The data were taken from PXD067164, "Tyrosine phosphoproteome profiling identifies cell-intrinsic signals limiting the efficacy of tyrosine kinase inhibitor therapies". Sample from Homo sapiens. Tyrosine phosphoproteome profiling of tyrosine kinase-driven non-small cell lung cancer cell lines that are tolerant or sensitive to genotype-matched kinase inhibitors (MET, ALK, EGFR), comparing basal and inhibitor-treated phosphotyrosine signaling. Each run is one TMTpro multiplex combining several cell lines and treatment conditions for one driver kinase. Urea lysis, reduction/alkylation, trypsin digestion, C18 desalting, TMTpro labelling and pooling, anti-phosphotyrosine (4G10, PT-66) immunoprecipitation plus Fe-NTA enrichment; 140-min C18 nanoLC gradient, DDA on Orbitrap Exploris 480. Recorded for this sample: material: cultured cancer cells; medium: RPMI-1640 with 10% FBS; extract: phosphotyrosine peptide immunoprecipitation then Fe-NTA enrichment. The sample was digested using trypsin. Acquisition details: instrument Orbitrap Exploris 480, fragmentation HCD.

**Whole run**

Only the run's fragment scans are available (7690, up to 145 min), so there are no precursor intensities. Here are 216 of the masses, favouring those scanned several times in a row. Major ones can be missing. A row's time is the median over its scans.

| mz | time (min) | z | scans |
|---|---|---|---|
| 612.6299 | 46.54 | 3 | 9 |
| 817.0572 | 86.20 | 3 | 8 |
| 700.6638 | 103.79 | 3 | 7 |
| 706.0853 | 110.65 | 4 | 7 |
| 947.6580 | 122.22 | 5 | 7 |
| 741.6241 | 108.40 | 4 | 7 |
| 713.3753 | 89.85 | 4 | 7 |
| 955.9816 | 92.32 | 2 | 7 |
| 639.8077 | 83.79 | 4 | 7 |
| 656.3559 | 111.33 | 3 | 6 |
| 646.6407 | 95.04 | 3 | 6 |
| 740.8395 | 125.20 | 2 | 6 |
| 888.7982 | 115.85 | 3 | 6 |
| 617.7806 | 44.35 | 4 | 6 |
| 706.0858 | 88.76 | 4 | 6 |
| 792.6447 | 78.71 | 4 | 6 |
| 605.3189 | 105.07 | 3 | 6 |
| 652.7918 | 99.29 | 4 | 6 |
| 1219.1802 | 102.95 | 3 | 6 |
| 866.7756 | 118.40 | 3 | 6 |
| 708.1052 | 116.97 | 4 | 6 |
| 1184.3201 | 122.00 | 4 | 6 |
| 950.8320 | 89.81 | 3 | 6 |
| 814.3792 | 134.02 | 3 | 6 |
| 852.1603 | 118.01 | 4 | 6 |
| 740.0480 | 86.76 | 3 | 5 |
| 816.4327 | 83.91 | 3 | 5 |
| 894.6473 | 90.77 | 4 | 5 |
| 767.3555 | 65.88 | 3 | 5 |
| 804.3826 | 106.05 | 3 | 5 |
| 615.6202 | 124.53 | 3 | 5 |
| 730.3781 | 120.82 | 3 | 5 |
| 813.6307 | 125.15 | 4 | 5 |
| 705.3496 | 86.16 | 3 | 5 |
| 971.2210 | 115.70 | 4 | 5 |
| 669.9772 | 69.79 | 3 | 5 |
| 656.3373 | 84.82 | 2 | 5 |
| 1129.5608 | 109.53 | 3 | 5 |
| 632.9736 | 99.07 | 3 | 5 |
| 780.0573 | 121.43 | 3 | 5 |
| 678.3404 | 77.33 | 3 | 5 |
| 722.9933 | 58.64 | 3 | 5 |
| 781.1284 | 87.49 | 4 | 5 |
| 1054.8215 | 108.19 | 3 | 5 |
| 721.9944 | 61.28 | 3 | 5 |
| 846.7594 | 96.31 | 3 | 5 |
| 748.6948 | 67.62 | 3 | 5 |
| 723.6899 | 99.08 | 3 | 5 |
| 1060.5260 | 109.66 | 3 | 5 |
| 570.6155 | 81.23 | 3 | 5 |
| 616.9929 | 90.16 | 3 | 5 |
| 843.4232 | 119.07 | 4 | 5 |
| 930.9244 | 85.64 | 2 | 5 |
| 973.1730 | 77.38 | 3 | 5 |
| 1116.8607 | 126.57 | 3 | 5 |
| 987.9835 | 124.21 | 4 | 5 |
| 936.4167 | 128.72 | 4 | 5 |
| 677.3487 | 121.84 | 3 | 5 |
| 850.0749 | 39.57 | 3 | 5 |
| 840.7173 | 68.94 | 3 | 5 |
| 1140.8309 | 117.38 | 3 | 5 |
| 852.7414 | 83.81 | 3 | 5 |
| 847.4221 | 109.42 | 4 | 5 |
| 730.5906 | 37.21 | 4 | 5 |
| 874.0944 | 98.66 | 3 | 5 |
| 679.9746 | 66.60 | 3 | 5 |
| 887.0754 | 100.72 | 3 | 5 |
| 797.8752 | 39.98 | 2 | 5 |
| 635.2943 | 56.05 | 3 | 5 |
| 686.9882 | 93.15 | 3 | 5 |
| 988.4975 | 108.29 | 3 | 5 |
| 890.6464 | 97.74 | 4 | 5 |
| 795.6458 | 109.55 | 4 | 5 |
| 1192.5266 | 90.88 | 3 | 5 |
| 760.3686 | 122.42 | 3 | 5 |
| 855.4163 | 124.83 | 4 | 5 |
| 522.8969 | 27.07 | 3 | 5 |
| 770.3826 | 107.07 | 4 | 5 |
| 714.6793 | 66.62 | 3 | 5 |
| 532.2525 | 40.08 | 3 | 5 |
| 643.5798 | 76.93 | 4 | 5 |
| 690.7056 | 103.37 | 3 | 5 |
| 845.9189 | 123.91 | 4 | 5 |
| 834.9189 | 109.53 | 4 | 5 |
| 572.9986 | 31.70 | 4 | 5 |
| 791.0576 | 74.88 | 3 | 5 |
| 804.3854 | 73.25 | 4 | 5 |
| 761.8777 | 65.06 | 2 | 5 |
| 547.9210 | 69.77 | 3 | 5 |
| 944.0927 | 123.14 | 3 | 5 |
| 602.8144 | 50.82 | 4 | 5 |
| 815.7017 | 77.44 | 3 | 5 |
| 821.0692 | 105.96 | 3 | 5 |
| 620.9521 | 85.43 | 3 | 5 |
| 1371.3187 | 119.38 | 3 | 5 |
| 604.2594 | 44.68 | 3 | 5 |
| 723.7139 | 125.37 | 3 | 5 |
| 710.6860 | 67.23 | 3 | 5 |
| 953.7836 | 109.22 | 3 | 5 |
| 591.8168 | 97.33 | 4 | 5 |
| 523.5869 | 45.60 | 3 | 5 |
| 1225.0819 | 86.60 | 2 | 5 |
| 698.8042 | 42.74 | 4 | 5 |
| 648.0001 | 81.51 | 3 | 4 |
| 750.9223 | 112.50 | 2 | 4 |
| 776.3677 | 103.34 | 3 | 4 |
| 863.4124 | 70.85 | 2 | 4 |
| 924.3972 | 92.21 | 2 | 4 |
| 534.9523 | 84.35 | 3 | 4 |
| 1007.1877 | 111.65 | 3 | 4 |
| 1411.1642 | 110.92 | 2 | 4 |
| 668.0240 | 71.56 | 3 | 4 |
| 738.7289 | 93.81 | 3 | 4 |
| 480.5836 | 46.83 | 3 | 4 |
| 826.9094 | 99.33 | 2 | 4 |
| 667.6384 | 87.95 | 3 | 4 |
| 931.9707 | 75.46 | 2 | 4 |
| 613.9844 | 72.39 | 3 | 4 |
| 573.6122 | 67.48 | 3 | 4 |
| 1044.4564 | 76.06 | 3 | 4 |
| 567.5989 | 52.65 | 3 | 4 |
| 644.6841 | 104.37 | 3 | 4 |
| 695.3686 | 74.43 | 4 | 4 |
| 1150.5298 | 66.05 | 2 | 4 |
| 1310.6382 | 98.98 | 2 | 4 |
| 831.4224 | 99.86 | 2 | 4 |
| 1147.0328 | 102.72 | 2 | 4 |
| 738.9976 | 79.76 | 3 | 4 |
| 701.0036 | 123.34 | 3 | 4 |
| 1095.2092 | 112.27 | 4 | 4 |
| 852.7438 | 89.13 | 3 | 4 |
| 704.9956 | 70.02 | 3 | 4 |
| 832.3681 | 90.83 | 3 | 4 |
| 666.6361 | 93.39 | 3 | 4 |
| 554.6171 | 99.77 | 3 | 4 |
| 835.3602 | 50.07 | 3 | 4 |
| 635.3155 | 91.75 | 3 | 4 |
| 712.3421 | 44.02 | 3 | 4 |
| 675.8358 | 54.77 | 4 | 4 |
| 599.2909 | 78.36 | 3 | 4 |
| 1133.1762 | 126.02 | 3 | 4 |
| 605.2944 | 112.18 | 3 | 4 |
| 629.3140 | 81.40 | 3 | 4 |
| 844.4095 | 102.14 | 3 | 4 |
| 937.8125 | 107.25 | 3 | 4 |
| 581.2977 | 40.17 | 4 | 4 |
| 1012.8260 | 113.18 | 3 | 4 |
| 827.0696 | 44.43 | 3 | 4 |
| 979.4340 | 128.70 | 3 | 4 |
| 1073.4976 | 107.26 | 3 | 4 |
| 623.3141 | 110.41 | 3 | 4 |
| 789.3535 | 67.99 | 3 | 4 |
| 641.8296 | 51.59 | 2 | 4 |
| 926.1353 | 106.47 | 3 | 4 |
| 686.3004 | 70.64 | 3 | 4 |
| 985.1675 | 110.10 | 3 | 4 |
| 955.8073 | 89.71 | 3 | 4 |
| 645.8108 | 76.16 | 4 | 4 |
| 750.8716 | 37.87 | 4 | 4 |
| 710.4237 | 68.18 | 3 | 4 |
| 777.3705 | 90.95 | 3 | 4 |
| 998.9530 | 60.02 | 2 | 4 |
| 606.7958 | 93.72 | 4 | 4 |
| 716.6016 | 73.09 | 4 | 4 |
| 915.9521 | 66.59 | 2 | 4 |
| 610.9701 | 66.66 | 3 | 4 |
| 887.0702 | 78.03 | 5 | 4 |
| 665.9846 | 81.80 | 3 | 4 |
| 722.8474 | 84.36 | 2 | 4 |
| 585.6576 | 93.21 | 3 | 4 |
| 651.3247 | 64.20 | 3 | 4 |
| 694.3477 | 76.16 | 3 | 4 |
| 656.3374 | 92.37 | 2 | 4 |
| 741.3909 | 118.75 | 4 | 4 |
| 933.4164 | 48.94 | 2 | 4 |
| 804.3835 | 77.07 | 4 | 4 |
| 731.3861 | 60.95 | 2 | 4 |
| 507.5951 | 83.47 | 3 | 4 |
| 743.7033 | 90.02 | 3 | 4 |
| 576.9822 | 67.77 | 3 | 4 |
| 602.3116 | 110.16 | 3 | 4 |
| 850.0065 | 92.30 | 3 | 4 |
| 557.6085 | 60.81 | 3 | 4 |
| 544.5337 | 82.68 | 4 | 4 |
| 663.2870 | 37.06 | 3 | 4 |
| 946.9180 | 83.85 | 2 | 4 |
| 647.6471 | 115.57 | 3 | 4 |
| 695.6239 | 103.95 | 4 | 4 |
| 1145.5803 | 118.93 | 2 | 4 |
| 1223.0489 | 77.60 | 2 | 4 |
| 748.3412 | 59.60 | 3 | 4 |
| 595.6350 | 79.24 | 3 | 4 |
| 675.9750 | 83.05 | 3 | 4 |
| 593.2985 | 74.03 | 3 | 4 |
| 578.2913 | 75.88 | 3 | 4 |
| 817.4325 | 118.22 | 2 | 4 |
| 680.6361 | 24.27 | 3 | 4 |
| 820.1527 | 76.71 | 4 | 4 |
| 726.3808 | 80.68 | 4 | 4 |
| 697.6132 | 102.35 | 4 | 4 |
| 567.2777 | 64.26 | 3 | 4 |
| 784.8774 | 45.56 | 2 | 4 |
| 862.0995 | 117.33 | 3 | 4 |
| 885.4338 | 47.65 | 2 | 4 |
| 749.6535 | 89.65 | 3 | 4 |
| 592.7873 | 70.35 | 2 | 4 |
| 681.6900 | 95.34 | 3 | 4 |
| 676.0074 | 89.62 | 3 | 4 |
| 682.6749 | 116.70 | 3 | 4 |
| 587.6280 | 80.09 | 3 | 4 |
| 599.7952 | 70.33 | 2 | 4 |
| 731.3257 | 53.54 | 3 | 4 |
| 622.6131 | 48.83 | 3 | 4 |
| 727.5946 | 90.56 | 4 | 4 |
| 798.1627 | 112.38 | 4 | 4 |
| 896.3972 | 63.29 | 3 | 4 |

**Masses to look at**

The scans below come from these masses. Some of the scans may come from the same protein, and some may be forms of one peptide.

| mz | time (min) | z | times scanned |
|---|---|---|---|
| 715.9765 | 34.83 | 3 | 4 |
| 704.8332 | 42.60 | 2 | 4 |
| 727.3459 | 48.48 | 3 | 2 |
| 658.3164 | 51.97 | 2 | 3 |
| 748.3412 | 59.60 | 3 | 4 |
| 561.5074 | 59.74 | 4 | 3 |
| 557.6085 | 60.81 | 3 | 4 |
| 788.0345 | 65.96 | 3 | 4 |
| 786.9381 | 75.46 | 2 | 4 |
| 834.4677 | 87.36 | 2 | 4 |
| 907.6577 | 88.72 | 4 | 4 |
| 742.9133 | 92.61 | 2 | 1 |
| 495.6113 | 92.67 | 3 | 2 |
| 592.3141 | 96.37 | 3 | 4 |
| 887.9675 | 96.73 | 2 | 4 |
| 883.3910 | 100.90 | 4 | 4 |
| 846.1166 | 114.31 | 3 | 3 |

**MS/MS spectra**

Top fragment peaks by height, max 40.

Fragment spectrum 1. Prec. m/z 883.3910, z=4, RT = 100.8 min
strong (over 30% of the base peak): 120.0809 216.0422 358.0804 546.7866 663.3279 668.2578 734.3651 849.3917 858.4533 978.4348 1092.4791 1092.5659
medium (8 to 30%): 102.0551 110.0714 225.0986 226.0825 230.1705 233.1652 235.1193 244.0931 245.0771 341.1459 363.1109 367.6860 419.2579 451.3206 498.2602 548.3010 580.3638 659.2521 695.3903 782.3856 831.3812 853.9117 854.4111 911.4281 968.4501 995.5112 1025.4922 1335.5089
Assignment: [+304.2071]-NEDADENY[+79.9663]FINEEDENLPHYDEK[+304.2071]
Estimated probability: 99%
Explained peaks: Imm-E = 102.06, Imm-H = 110.07, Imm-F = 120.08, Imm-Y(ph) = 216.04, internal EN-H2O = 226.08, internal PH = 235.12, internal EN = 244.09, internal ED = 245.08, internal NY[+79.9663] = 358.08, b_1 = 419.26, y_1 = 451.32, y_5^2 = 498.26, y_6^2 = 546.79, b_2 = 548.30, y_2 = 580.36, b_3 = 663.33, y_3 = 695.39, b_4 = 734.37, y_10^2 = 782.39, b_5-H2O = 831.38, b_5 = 849.39, y_4 = 858.45, y_12^2 = 911.43, y_13^2 = 968.45, b_6 = 978.43, y_5 = 995.51, b_7 = 1092.48, y_6 = 1092.57, b_8 = 1335.51

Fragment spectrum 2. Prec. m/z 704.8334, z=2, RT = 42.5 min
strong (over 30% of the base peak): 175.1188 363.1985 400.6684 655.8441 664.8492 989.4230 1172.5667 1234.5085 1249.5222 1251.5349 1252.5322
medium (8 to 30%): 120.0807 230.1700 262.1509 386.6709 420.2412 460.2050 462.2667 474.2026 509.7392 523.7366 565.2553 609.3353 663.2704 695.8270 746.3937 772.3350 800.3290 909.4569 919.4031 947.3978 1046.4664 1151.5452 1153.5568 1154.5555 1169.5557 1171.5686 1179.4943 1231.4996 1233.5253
Assignment: [+304.2071]-DY[+79.9663]HFVTSR
Estimated probability: 99%
Explained peaks: Imm-F = 120.08, y_1 = 175.12, y_2 = 262.15, y_3 = 363.20, b_1 = 420.24, y_4 = 462.27, b_4^2 = 474.20, b_5^2 = 523.74, b_6-H2O^2 = 565.26, y_5 = 609.34, precursor-H3PO4^2 = 655.84, b_2 = 663.27, precursor-H2O^2 = 695.83, y_6 = 746.39, a_3 = 772.34, b_3 = 800.33, a_4 = 919.40, b_4 = 947.40, y_7 = 989.42, b_5 = 1046.47

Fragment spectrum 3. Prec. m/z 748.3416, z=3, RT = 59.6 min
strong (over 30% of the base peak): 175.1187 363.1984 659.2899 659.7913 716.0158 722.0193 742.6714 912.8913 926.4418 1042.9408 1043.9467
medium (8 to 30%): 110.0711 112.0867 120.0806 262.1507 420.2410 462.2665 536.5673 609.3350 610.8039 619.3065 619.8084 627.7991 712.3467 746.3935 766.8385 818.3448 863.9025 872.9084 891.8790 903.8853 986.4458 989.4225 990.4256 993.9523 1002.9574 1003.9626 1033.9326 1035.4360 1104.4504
Against scan 2, the neutral mass is about 834.35 Da heavier. Shared peaks include that scan's b_1, y_1, y_2, y_3, y_4, y_5, y_6 and y_7.
Assignment: [+304.2071]-DYEVDGRDY[+79.9663]HFVTSR
Estimated probability: 99%
Explained peaks: Imm-H = 110.07, Imm-R-NH3 = 112.09, Imm-F = 120.08, y_1 = 175.12, y_2 = 262.15, y_3 = 363.20, b_1 = 420.24, y_4 = 462.27, y_5 = 609.34, b_8^2 = 627.80, y_10^2 = 659.29, y_10^2 iso1 = 659.79, b_3 = 712.35, precursor-NH3^3 = 742.67, y_6 = 746.39, y_14-NH3^2 = 903.89, b_5 = 926.44, y_7 = 989.42, y_7 iso1 = 990.43, y_8 = 1104.45

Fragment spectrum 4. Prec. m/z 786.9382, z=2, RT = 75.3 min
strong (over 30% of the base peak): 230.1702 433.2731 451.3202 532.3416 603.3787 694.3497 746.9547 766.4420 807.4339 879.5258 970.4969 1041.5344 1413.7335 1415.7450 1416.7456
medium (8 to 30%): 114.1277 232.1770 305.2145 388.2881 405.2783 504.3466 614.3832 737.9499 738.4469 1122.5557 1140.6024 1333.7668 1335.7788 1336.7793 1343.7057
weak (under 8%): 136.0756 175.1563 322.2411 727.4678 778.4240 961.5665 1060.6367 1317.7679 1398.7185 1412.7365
Assignment: [+304.2071]-QVAYIY[+79.9663]K[+304.2071]
Estimated probability: 99%
Explained peaks: Imm-Y = 136.08, cleaved tag = 305.21, a_1 = 405.28, b_1 = 433.27, y_1 = 451.32, a_2 = 504.35, b_2 = 532.34, b_3 = 603.38, y_2 = 694.35, precursor-H3PO4^2 = 737.95, a_4 = 738.45, b_4 = 766.44, precursor-NH3^2 = 778.42, y_3 = 807.43, b_5 = 879.53, y_4 = 970.50, y_5 = 1041.53, b_6 = 1122.56, y_6 = 1140.60

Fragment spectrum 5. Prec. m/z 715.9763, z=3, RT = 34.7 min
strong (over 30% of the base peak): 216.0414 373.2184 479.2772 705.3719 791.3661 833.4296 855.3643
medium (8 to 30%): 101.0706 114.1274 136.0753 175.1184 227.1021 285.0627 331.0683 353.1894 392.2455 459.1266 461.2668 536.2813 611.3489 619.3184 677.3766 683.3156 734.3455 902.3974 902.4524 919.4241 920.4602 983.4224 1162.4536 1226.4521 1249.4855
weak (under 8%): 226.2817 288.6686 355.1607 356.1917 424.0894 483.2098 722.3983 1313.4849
Assignment: [+304.2071]-SSPEQSY[+79.9663]QGDM[+15.9949]YPTR
Estimated probability: 99%
Explained peaks: Imm-Q = 101.07, Imm-Y = 136.08, y_1 = 175.12, Imm-Y(ph) = 216.04, internal PE = 227.10, internal SY[+79.9663] = 331.07, internal PEQ = 355.16, y_3-NH3 = 356.19, y_3 = 373.22, b_1 = 392.25, internal QSY[+79.9663] = 459.13, b_2-H2O = 461.27, b_2 = 479.28, y_8-H2O^2 = 483.21, y_4 = 536.28, y_5-CH4SO = 619.32, a_4 = 677.38, y_5 = 683.32, b_4 = 705.37, y_6-CH4SO = 734.35, y_7-CH4SO = 791.37, b_5 = 833.43, y_7 = 855.36, b_6-H2O = 902.45, y_8-CH4SO = 919.42, b_6 = 920.46, y_8 = 983.42, y_9-CH4SO = 1162.45, y_9 = 1226.45, y_10-CH4SO = 1249.49, y_10 = 1313.48

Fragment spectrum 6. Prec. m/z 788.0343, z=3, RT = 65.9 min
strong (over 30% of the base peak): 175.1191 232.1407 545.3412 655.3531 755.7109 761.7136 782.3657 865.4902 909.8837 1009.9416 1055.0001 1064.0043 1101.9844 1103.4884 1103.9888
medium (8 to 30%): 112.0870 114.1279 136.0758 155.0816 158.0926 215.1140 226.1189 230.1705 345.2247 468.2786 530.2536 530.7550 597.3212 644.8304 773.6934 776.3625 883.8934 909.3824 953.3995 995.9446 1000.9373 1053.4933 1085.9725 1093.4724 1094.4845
Assignment: [+304.2071]-YETSSTSAGDRY[+79.9663]DSLLGR
Estimated probability: 80%
Explained peaks: Imm-R-NH3 = 112.09, Imm-Y = 136.08, y_1-NH3 = 158.09, y_1 = 175.12, y_2-NH3 = 215.11, y_2 = 232.14, y_3 = 345.22, b_1 = 468.28, y_8^2 = 530.25, y_8^2 iso1 = 530.76, y_5 = 545.34, b_2 = 597.32, precursor-NH3^3 = 782.37, b_13^2 = 909.38, b_17-NH3^2 = 1085.97, b_17^2 = 1094.48

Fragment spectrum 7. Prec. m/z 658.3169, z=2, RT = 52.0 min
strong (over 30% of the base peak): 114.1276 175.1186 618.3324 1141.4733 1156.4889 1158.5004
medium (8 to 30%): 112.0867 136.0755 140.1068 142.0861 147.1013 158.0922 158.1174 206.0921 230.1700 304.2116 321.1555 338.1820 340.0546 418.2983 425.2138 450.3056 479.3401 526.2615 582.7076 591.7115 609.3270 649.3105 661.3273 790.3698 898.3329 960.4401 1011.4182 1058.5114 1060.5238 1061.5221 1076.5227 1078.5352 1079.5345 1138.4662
Assignment: [+304.2071]-LY[+79.9663]ETSYR
Estimated probability: 99%
Explained peaks: Imm-R-NH3 = 112.09, Imm-Y = 136.08, y_1-NH3 = 158.09, y_1 = 175.12, y_2-NH3 = 321.16, y_2 = 338.18, b_1 = 418.30, y_3 = 425.21, y_4 = 526.26, precursor-H3PO4^2 = 609.33, precursor-H2O^2 = 649.31, b_2 = 661.33, b_3 = 790.37, y_6 = 898.33, b_5-H2O = 960.44

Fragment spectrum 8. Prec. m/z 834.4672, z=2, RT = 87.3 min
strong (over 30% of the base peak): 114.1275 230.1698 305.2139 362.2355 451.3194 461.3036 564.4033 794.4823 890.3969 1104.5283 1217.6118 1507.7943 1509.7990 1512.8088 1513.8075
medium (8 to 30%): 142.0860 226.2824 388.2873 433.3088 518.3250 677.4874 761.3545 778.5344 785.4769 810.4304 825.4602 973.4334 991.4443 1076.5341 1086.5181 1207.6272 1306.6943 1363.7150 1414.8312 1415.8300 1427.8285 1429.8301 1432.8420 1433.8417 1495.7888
Assignment: [+304.2071]-GVGY[+79.9663]ETILK[+304.2071]
Estimated probability: 99%
Explained peaks: cleaved tag = 305.21, b_1 = 362.24, a_2 = 433.31, y_1 = 451.32, b_2 = 461.30, b_3 = 518.33, y_2 = 564.40, y_3 = 677.49, b_4 = 761.35, y_4 = 778.53, precursor-H3PO4^2 = 785.48, precursor-H2O^2 = 825.46, b_5 = 890.40, b_6-H2O = 973.43, b_6 = 991.44, a_7 = 1076.53, b_7-H2O = 1086.52, b_7 = 1104.53, y_7 = 1207.63, b_8 = 1217.61, y_8 = 1306.69

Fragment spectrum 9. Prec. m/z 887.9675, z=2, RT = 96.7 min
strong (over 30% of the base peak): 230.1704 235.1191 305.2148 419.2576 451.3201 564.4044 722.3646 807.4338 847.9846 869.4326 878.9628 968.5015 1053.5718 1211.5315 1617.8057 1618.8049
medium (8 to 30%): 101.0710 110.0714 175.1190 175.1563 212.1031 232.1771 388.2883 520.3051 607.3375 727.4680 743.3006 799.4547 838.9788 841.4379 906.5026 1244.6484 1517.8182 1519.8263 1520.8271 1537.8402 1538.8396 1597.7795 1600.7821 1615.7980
Assignment: [+304.2071]-NTSDFVY[+79.9663]LK[+304.2071]
Estimated probability: 99%
Explained peaks: cleaved tag = 305.21, b_1 = 419.26, y_1 = 451.32, b_2 = 520.31, y_2 = 564.40, b_3 = 607.34, b_4 = 722.36, y_3 = 807.43, precursor-H3PO4^2 = 838.98, a_5 = 841.44, b_5 = 869.43, precursor-H2O^2 = 878.96, y_4 = 906.50, b_6 = 968.50, y_5 = 1053.57, b_7 = 1211.53

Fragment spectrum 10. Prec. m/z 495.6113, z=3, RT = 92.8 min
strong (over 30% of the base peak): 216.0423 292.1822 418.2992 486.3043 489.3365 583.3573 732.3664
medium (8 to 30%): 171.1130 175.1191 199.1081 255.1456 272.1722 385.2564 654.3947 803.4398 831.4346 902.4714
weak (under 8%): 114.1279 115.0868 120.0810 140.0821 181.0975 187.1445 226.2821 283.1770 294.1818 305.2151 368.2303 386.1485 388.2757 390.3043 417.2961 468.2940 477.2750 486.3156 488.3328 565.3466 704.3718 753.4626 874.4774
Assignment: [+304.2071]-LAY[+79.9663]VAPTIPR
Estimated probability: 99%
Explained peaks: internal VA = 171.11, y_1 = 175.12, internal PT-H2O = 181.10, internal PT = 199.11, Imm-Y(ph) = 216.04, y_2-NH3 = 255.15, y_2 = 272.17, y_5-H2O^2 = 283.18, y_5^2 = 292.18, cleaved tag = 305.22, y_3-NH3 = 368.23, y_3 = 385.26, a_1 = 390.30, b_1 = 418.30, y_4-H2O = 468.29, y_4 = 486.30, b_2 = 489.34, y_5-H2O = 565.35, y_5 = 583.36, y_6 = 654.39, a_3 = 704.37, b_3 = 732.37, y_7 = 753.46, a_4 = 803.44, b_4 = 831.43, a_5 = 874.48, b_5 = 902.47

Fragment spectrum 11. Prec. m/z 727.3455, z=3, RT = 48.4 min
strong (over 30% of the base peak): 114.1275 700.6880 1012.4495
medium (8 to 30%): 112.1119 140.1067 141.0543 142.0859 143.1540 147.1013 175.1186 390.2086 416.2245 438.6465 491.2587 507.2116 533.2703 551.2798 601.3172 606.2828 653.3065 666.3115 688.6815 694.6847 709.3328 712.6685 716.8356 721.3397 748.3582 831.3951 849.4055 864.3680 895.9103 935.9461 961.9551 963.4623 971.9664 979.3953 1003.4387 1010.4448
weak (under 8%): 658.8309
Assignment: [+304.2071]-SY[+79.9663]LTPVRDEESESQR
Estimated probability: 99%
Explained peaks: y_1 = 175.12, y_3 = 390.21, b_7^2 = 601.32, y_5 = 606.28, b_8^2 = 658.83, y_11^2 = 666.31, precursor-H3PO4^3 = 694.68, y_12^2 = 716.84, precursor-H2O^3 = 721.34, b_3 = 748.36, b_11^2 = 831.40, b_4 = 849.41, y_7 = 864.37, b_12^2 = 895.91, y_8 = 979.40

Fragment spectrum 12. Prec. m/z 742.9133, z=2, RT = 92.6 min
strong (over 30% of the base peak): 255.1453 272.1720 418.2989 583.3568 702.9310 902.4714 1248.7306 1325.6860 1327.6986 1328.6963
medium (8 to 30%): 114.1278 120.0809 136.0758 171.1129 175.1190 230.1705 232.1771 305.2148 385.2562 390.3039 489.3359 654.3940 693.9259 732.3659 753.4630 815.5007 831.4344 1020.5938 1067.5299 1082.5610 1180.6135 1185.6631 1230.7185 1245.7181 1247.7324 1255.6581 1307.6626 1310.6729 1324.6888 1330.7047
Same neutral mass as scan 10, at another charge and at about the same time. Shared peaks include scan 10's b_4, b_5, y_1, y_2, y_3, y_5, y_6 and y_7.
Assignment: [+304.2071]-LAY[+79.9663]VAPTIPR
Estimated probability: 99%
Explained peaks: Imm-Y = 136.08, internal VA = 171.11, y_1 = 175.12, y_2-NH3 = 255.15, y_2 = 272.17, cleaved tag = 305.21, y_3 = 385.26, a_1 = 390.30, b_1 = 418.30, b_2 = 489.34, y_5 = 583.36, y_6 = 654.39, precursor-H3PO4^2 = 693.93, b_3 = 732.37, y_7 = 753.46, b_4 = 831.43, b_5 = 902.47, y_9 = 1067.53, b_7-H2O = 1082.56

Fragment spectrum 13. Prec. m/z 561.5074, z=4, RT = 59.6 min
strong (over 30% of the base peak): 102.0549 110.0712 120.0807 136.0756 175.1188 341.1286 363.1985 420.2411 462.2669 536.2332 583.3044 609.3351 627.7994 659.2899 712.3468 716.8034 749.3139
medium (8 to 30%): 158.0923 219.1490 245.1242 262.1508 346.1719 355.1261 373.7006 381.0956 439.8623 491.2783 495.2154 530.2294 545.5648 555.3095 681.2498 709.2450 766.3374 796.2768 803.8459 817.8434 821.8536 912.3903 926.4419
Same neutral mass as scan 3, in a different charge state and at about the same time. The peaks in common include scan 3's b_5, b_8^2, y_1, y_2, y_3, y_4, y_5 and y_10^2.
Assignment: [+304.2071]-DYEVDGRDY[+79.9663]HFVTSR
Estimated probability: 99%
Explained peaks: Imm-E = 102.05, Imm-H = 110.07, Imm-F = 120.08, Imm-Y = 136.08, y_1-NH3 = 158.09, y_1 = 175.12, y_2-NH3 = 245.12, y_2 = 262.15, y_3-NH3 = 346.17, y_3 = 363.20, y_6^2 = 373.70, internal Y[+79.9663]H = 381.10, b_1 = 420.24, y_10^3 = 439.86, y_4 = 462.27, y_7^2 = 495.22, b_10^3 = 545.56, a_2 = 555.31, b_2 = 583.30, y_5 = 609.34, b_8^2 = 627.80, y_10^2 = 659.29, b_3 = 712.35, y_11^2 = 716.80, b_9^2 = 749.31, y_12^2 = 766.34, b_10^2 = 817.84, y_13-H2O^2 = 821.85, y_14^2 = 912.39, b_5 = 926.44

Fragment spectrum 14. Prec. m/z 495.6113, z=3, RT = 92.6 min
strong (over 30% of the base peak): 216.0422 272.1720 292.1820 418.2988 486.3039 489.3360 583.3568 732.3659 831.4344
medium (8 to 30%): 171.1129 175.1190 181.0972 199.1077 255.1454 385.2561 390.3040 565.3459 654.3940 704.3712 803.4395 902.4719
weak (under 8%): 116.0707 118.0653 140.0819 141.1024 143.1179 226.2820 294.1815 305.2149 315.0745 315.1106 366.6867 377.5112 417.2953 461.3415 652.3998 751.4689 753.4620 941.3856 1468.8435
The same precursor as scan 10 and at about the same time. Recurring here: scan 10's y_1, y_2, y_3, y_4, y_5, y_5^2, y_6 and y_7.
Assignment: [+304.2071]-LAY[+79.9663]VAPTIPR
Estimated probability: 99%
Explained peaks: internal VA-CO = 143.12, internal VA = 171.11, y_1 = 175.12, internal PT-H2O = 181.10, internal PT = 199.11, Imm-Y(ph) = 216.04, y_2-NH3 = 255.15, y_2 = 272.17, y_5^2 = 292.18, cleaved tag = 305.21, internal AY[+79.9663] = 315.07, y_3 = 385.26, a_1 = 390.30, b_1 = 418.30, a_2 = 461.34, y_4 = 486.30, b_2 = 489.34, y_5-H2O = 565.35, y_5 = 583.36, y_6 = 654.39, a_3 = 704.37, b_3 = 732.37, y_7 = 753.46, a_4 = 803.44, b_4 = 831.43, b_5 = 902.47

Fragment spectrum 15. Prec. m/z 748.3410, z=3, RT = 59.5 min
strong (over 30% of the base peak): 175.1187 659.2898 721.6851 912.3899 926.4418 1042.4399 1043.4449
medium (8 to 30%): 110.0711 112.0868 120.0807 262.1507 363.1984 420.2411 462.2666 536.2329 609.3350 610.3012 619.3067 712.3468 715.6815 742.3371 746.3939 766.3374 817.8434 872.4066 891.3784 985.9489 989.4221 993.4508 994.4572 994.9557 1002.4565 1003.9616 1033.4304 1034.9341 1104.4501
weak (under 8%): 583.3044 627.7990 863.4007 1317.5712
Same neutral mass as scan 13, at another charge and at about the same time. The peaks in common include scan 13's y_1, y_2, y_3, y_4, y_5, y_10^2, y_12^2 and y_14^2.
Assignment: [+304.2071]-DYEVDGRDY[+79.9663]HFVTSR
Estimated probability: 99%
Explained peaks: Imm-H = 110.07, Imm-R-NH3 = 112.09, Imm-F = 120.08, y_1 = 175.12, y_2 = 262.15, y_3 = 363.20, b_1 = 420.24, y_4 = 462.27, b_2 = 583.30, y_5 = 609.34, b_8^2 = 627.80, y_10^2 = 659.29, b_3 = 712.35, precursor-H3PO4^3 = 715.68, precursor-H2O^3 = 742.34, y_6 = 746.39, y_12^2 = 766.34, b_10^2 = 817.84, b_11^2 = 891.38, y_14^2 = 912.39, b_5 = 926.44, y_7 = 989.42, y_8 = 1104.45, y_10 = 1317.57

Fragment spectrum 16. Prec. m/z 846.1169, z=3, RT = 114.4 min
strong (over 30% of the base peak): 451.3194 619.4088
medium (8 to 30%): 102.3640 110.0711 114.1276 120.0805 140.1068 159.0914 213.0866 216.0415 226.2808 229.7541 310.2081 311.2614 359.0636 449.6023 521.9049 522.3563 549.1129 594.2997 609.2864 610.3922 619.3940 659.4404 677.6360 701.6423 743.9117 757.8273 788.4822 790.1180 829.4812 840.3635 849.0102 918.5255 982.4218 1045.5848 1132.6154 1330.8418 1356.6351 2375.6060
Assignment: [+304.2071]-QIIEEQSGSY[+79.9663]IWVPAK[+304.2071]
Estimated probability: 75%
Also possible: [+304.2071]-QIIEEQSGS[+79.9663]YIWVPAK[+304.2071] (15%)
The fragments leave the site open.
Explained peaks for the leading candidate: Imm-W = 159.09, Imm-Y(ph) = 216.04, y_3^2 = 310.21, y_1 = 451.32, y_2 = 522.36, y_3 = 619.41, b_3 = 659.44, b_4 = 788.48, b_6 = 1045.58, b_7 = 1132.62

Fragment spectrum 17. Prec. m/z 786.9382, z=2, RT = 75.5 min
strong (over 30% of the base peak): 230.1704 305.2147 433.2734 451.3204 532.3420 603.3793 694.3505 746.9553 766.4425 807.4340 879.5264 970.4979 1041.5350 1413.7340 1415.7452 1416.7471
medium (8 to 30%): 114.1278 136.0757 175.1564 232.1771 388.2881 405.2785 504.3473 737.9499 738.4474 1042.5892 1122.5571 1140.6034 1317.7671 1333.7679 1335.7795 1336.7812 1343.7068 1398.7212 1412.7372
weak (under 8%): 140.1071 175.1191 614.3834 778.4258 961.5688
Same precursor as scan 4 and at about the same time. The peaks in common include scan 4's b_5, b_6, y_1, y_2, y_3, y_4, y_5 and y_6.
Assignment: [+304.2071]-QVAYIY[+79.9663]K[+304.2071]
Estimated probability: 99%
Explained peaks: Imm-Y = 136.08, cleaved tag = 305.21, a_1 = 405.28, b_1 = 433.27, y_1 = 451.32, a_2 = 504.35, b_2 = 532.34, b_3 = 603.38, y_2 = 694.35, precursor-H3PO4^2 = 737.95, a_4 = 738.45, b_4 = 766.44, precursor-NH3^2 = 778.43, y_3 = 807.43, b_5 = 879.53, y_4 = 970.50, y_5 = 1041.54, b_6 = 1122.56, y_6 = 1140.60

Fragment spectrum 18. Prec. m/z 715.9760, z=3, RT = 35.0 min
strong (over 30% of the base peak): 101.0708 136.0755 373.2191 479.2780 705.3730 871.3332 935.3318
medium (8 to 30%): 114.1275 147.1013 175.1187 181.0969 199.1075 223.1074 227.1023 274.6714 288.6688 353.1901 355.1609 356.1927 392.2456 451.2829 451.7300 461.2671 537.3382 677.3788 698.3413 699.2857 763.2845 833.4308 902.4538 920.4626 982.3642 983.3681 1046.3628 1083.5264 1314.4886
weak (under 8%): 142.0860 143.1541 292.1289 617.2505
The same precursor as scan 5 and at about the same time. A modification may sit on another residue here, which would move the fragments between the two sites. Recurring here: scan 5's b_1, b_2, b_4, b_5, b_6, y_1 and y_3.
Assignment: [+304.2071]-SSPEQSYQGDM[+15.9949]Y[+79.9663]PTR
Estimated probability: 99%
Explained peaks: Imm-Q = 101.07, Imm-Y = 136.08, y_1 = 175.12, internal PT-H2O = 181.10, internal PT = 199.11, internal PE = 227.10, internal YQ = 292.13, internal PEQ = 355.16, y_3-NH3 = 356.19, y_3 = 373.22, b_1 = 392.25, a_2 = 451.28, b_2-H2O = 461.27, b_2 = 479.28, a_4 = 677.38, y_5-CH4SO = 699.29, b_4 = 705.37, y_5 = 763.28, b_5 = 833.43, y_7-CH4SO = 871.33, b_6-H2O = 902.45, b_6 = 920.46, y_7 = 935.33, y_8-NH3 = 1046.36, b_7 = 1083.53

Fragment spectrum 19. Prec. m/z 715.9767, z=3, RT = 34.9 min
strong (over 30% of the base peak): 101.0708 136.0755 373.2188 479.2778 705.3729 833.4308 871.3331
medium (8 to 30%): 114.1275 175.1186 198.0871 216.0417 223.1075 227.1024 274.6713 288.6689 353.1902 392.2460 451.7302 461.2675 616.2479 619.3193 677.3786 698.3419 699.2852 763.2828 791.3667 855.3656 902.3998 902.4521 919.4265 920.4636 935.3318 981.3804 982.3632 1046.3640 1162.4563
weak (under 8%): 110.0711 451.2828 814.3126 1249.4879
The same precursor as scan 5 and at about the same time. A modification may sit on another residue here, which would move the fragments between the two sites. The peaks in common include that scan's b_1, b_2, b_4, b_5, b_6, y_1 and y_3.
Assignment: [+304.2071]-SSPEQSYQGDM[+15.9949]Y[+79.9663]PTR
Estimated probability: 99%
Explained peaks: Imm-Q = 101.07, Imm-Y = 136.08, y_1 = 175.12, Imm-Y(ph) = 216.04, internal PE = 227.10, y_3 = 373.22, b_1 = 392.25, a_2 = 451.28, b_2-H2O = 461.27, b_2 = 479.28, y_4 = 616.25, a_4 = 677.38, y_5-CH4SO = 699.29, b_4 = 705.37, y_5 = 763.28, y_6-CH4SO = 814.31, b_5 = 833.43, y_7-CH4SO = 871.33, b_6-H2O = 902.45, b_6 = 920.46, y_7 = 935.33, y_8-NH3 = 1046.36, y_9-CH4SO = 1162.46, y_10-CH4SO = 1249.49

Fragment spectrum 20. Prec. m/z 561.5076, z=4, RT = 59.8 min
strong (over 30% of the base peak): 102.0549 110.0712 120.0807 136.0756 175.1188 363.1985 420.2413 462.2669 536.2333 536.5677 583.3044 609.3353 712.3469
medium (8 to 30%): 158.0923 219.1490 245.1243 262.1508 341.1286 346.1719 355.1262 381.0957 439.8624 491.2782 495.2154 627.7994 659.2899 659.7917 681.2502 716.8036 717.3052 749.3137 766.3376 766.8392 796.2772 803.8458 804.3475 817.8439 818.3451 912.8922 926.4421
Same neutral mass as scan 15, in a different charge state and at about the same time. Shared peaks include scan 15's b_10^2, y_1, y_2, y_3, y_4, y_5, y_10^2 and y_12^2.
Assignment: [+304.2071]-DYEVDGRDY[+79.9663]HFVTSR
Estimated probability: 99%
Explained peaks: Imm-E = 102.05, Imm-H = 110.07, Imm-F = 120.08, Imm-Y = 136.08, y_1-NH3 = 158.09, y_1 = 175.12, y_2-NH3 = 245.12, y_2 = 262.15, y_3-NH3 = 346.17, y_3 = 363.20, internal Y[+79.9663]H = 381.10, b_1 = 420.24, y_10^3 = 439.86, y_4 = 462.27, y_7^2 = 495.22, b_2 = 583.30, y_5 = 609.34, b_8^2 = 627.80, y_10^2 = 659.29, y_10^2 iso1 = 659.79, b_3 = 712.35, y_11^2 = 716.80, y_11^2 iso1 = 717.31, b_9^2 = 749.31, y_12^2 = 766.34, y_12^2 iso1 = 766.84, b_10^2 = 817.84, b_10^2 iso1 = 818.35, b_5 = 926.44

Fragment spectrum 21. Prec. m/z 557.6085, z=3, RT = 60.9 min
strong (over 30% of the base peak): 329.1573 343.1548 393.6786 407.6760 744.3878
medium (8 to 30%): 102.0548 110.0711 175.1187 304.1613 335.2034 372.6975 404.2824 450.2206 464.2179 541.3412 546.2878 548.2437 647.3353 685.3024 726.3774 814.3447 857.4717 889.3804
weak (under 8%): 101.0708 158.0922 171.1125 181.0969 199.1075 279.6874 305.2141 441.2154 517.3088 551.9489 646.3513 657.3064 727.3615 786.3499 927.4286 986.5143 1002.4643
Assignment: [+304.2071]-Y[+79.9663]HELPTLEER
Estimated probability: 99%
Explained peaks: Imm-E = 102.05, Imm-H = 110.07, y_1-NH3 = 158.09, internal PT-CO = 171.11, y_1 = 175.12, internal PT-H2O = 181.10, internal PT = 199.11, y_2 = 304.16, cleaved tag = 305.21, b_2^2 = 343.15, y_6^2 = 372.70, b_3^2 = 407.68, b_4^2 = 464.22, y_4 = 546.29, b_1 = 548.24, y_5 = 647.34, a_2 = 657.31, b_2 = 685.30, y_6-H2O = 726.38, y_6-NH3 = 727.36, y_6 = 744.39, a_3 = 786.35, b_3 = 814.34, y_7 = 857.47, b_4 = 927.43, y_8 = 986.51

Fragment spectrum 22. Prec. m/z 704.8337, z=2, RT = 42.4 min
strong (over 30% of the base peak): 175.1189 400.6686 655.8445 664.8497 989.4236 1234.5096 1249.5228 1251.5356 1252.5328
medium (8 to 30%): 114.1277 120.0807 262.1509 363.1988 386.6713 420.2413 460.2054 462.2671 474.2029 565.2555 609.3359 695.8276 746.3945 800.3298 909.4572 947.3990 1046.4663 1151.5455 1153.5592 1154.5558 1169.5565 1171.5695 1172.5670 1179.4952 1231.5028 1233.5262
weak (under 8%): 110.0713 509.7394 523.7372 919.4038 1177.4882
Same precursor as scan 2 and at about the same time. The peaks in common include that scan's b_5^2, y_1, y_2, y_3, y_4, y_5, y_6 and y_7.
Assignment: [+304.2071]-DY[+79.9663]HFVTSR
Estimated probability: 99%
Explained peaks: Imm-H = 110.07, Imm-F = 120.08, y_1 = 175.12, y_2 = 262.15, y_3 = 363.20, b_1 = 420.24, y_4 = 462.27, b_4^2 = 474.20, b_5^2 = 523.74, b_6-H2O^2 = 565.26, y_5 = 609.34, precursor-H3PO4^2 = 655.84, precursor-H2O^2 = 695.83, y_6 = 746.39, b_3 = 800.33, a_4 = 919.40, b_4 = 947.40, y_7 = 989.42, b_5 = 1046.47

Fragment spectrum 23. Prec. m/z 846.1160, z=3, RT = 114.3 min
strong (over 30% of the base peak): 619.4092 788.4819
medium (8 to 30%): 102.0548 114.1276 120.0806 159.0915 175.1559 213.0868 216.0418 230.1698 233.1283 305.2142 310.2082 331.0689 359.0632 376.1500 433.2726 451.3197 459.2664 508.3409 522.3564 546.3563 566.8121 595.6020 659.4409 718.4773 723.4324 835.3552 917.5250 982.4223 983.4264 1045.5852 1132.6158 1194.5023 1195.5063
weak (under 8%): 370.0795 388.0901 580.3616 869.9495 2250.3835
Assignment: [+304.2071]-QIIEEQSGSY[+79.9663]IWVPAK[+304.2071]
Estimated probability: 90%
Also possible: [+304.2071]-QIIEEQSGS[+79.9663]YIWVPAK[+304.2071] (10%)
The fragments leave the site open.
Explained peaks for the leading candidate: Imm-E = 102.05, Imm-W = 159.09, Imm-Y(ph) = 216.04, cleaved tag = 305.21, y_3^2 = 310.21, internal SY[+79.9663] = 331.07, internal GSY[+79.9663]-H2O = 370.08, internal GSY[+79.9663] = 388.09, b_1 = 433.27, y_1 = 451.32, y_2 = 522.36, b_2 = 546.36, y_3 = 619.41, b_3 = 659.44, y_4 = 718.48, b_4 = 788.48, b_5 = 917.53, b_6 = 1045.59, b_7 = 1132.62

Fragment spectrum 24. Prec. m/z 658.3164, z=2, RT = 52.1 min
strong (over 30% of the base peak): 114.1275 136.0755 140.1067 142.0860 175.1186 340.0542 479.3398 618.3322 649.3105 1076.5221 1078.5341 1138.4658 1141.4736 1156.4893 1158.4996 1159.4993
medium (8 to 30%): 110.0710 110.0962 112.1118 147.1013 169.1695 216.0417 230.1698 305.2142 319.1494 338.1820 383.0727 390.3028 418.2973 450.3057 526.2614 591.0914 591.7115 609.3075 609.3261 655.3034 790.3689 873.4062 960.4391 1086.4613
The same precursor as scan 7 and at about the same time. Recurring here: scan 7's b_1, b_3, y_1, y_2 and y_4.
Assignment: [+304.2071]-LY[+79.9663]ETSYR
Estimated probability: 99%
Explained peaks: Imm-Y = 136.08, y_1 = 175.12, Imm-Y(ph) = 216.04, cleaved tag = 305.21, y_5-H2O^2 = 319.15, y_2 = 338.18, a_1 = 390.30, b_1 = 418.30, y_4 = 526.26, precursor-H3PO4^2 = 609.33, precursor-H2O^2 = 649.31, y_5 = 655.30, b_3 = 790.37, b_4-H2O = 873.41, b_5-H2O = 960.44

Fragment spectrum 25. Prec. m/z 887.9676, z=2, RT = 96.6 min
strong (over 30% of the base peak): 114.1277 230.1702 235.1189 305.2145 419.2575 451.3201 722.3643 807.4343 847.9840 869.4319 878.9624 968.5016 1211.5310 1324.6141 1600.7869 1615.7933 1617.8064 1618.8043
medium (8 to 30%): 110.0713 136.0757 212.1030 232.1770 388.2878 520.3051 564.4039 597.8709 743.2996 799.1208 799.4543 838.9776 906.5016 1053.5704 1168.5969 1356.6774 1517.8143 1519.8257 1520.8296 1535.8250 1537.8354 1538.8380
Same precursor as scan 9 and at about the same time. Recurring here: that scan's b_5, b_6, b_7, y_1, y_2, y_3, y_4 and y_5.
Assignment: [+304.2071]-NTSDFVY[+79.9663]LK[+304.2071]
Estimated probability: 99%
Explained peaks: Imm-Y = 136.08, cleaved tag = 305.21, b_1 = 419.26, y_1 = 451.32, b_2 = 520.31, y_2 = 564.40, b_4 = 722.36, y_3 = 807.43, precursor-H3PO4^2 = 838.98, b_5 = 869.43, precursor-H2O^2 = 878.96, y_4 = 906.50, b_6 = 968.50, y_5 = 1053.57, y_6 = 1168.60, b_7 = 1211.53, b_8 = 1324.61, y_8 = 1356.68

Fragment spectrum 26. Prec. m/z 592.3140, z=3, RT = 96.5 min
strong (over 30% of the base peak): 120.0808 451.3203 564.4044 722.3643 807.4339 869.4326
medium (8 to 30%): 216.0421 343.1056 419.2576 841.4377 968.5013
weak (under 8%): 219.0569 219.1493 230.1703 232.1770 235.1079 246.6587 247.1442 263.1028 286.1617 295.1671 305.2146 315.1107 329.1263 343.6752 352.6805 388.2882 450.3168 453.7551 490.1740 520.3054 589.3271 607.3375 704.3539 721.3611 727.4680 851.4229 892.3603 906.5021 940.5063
The same neutral mass as scan 9, in a different charge state and at about the same time. Shared peaks include that scan's b_3, b_4, b_5, b_6, y_1, y_2, y_3 and y_4.
Assignment: [+304.2071]-NTSDFVY[+79.9663]LK[+304.2071]
Estimated probability: 99%
Explained peaks: Imm-F = 120.08, Imm-Y(ph) = 216.04, internal FV-CO = 219.15, internal DF-CO = 235.11, internal FV = 247.14, internal DF = 263.10, cleaved tag = 305.21, internal VY[+79.9663]-CO = 315.11, internal VY[+79.9663] = 343.11, b_1 = 419.26, y_1 = 451.32, y_4^2 = 453.76, internal FVY[+79.9663] = 490.17, b_2 = 520.31, y_2 = 564.40, b_3-H2O = 589.33, b_3 = 607.34, b_4-H2O = 704.35, b_4 = 722.36, y_3 = 807.43, a_5 = 841.44, b_5-H2O = 851.42, b_5 = 869.43, y_4 = 906.50, a_6 = 940.51, b_6 = 968.50

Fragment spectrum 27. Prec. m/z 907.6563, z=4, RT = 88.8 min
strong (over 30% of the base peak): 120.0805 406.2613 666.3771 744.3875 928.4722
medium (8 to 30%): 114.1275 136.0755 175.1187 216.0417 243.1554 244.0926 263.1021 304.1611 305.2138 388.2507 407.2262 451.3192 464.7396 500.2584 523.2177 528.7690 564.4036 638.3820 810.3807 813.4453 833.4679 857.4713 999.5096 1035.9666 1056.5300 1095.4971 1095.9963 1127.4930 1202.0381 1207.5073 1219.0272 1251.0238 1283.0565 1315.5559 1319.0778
Against scan 21, the neutral mass is about 1956.79 Da heavier. The peaks in common include scan 21's y_1, y_2, y_6 and y_7.
Assignment: [+304.2071]-TPYFDAGASC[+57.0215]TEQEM[+15.9949]PRY[+79.9663]HELPTLEER
Estimated probability: 95%
Explained peaks: Imm-F = 120.08, Imm-Y = 136.08, y_1 = 175.12, Imm-Y(ph) = 216.04, internal DAG = 244.09, internal FD = 263.10, y_2 = 304.16, cleaved tag = 305.21, b_1 = 406.26, internal PYFD = 523.22, a_3 = 638.38, b_3 = 666.38, y_6 = 744.39, y_12^2 = 810.38, b_4 = 813.45, y_7 = 857.47, b_5 = 928.47, b_6 = 999.51, b_7 = 1056.53, y_17-CH4SO^2 = 1095.50, y_17-CH4SO^2 iso1 = 1096.00, y_17^2 = 1127.49, y_18^2 = 1207.51, y_19-CH4SO^2 = 1219.03, y_19^2 = 1251.02

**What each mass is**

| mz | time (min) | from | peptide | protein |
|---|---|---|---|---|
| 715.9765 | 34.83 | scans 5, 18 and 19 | [+304.2071]-SSPEQSYQGDM[+15.9949]Y[+79.9663]PTR | GPRC5C |
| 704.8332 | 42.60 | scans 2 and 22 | [+304.2071]-DY[+79.9663]HFVTSR | DLG1 |
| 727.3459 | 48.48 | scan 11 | [+304.2071]-SY[+79.9663]LTPVRDEESESQR | PPP1R12A |
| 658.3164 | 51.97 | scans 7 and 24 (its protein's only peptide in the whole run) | [+304.2071]-LY[+79.9663]ETSYR | GTF3C4 (rests on one peptide) |
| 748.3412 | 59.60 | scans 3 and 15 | [+304.2071]-DYEVDGRDY[+79.9663]HFVTSR | DLG1 |
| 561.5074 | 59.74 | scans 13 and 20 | [+304.2071]-DYEVDGRDY[+79.9663]HFVTSR | DLG1 |
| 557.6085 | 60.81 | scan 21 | [+304.2071]-Y[+79.9663]HELPTLEER | NECTIN2 |
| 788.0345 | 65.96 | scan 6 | [+304.2071]-YETSSTSAGDRY[+79.9663]DSLLGR (uncertain) | PPP1R12A, if the peptide is right |
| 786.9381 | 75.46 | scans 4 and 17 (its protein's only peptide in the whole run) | [+304.2071]-QVAYIY[+79.9663]K[+304.2071] | CAP1 (rests on one peptide) |
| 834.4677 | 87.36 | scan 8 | [+304.2071]-GVGY[+79.9663]ETILK[+304.2071] | GPRC5C |
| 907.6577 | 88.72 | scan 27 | [+304.2071]-TPYFDAGASC[+57.0215]TEQEM[+15.9949]PRY[+79.9663]HELPTLEER | NECTIN2 |
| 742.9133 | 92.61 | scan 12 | [+304.2071]-LAY[+79.9663]VAPTIPR | PPP1R12A |
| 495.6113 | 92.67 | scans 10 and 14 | [+304.2071]-LAY[+79.9663]VAPTIPR | PPP1R12A |
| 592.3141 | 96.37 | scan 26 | [+304.2071]-NTSDFVY[+79.9663]LK[+304.2071] | DLG1 |
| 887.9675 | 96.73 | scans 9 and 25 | [+304.2071]-NTSDFVY[+79.9663]LK[+304.2071] | DLG1 |
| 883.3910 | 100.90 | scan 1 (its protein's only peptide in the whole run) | [+304.2071]-NEDADENY[+79.9663]FINEEDENLPHYDEK[+304.2071] | PIK3R3 (rests on one peptide) |
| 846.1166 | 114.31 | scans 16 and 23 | [+304.2071]-QIIEEQSGSY[+79.9663]IWVPAK[+304.2071] (site uncertain) | DLG1 |

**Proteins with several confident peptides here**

- Scans 2, 3, 9, 13, 15, 16, 20, 22, 23, 25 and 26: 4 peptides of Disks large homolog 1 (DLG1, Q12959). These scans cover residues 393-401, 752-766 and 886-901 of its 904 residues.
- Scans 5, 8, 18 and 19: 2 peptides of G-protein coupled receptor family C group 5 member C (GPRC5C, Q9NQ84). These scans cover residues 306-329 of its 441 residues.
- Scans 10, 11, 12 and 14: 2 peptides of Protein phosphatase 1 regulatory subunit 12A (PPP1R12A, O14974). These scans cover residues 494-503 and 668-682 of its 1030 residues. Scan 6 may belong here too.
- Scans 21 and 27: 2 peptides of Nectin-2 (NECTIN2, Q92692). These scans cover residues 437-463 of its 538 residues.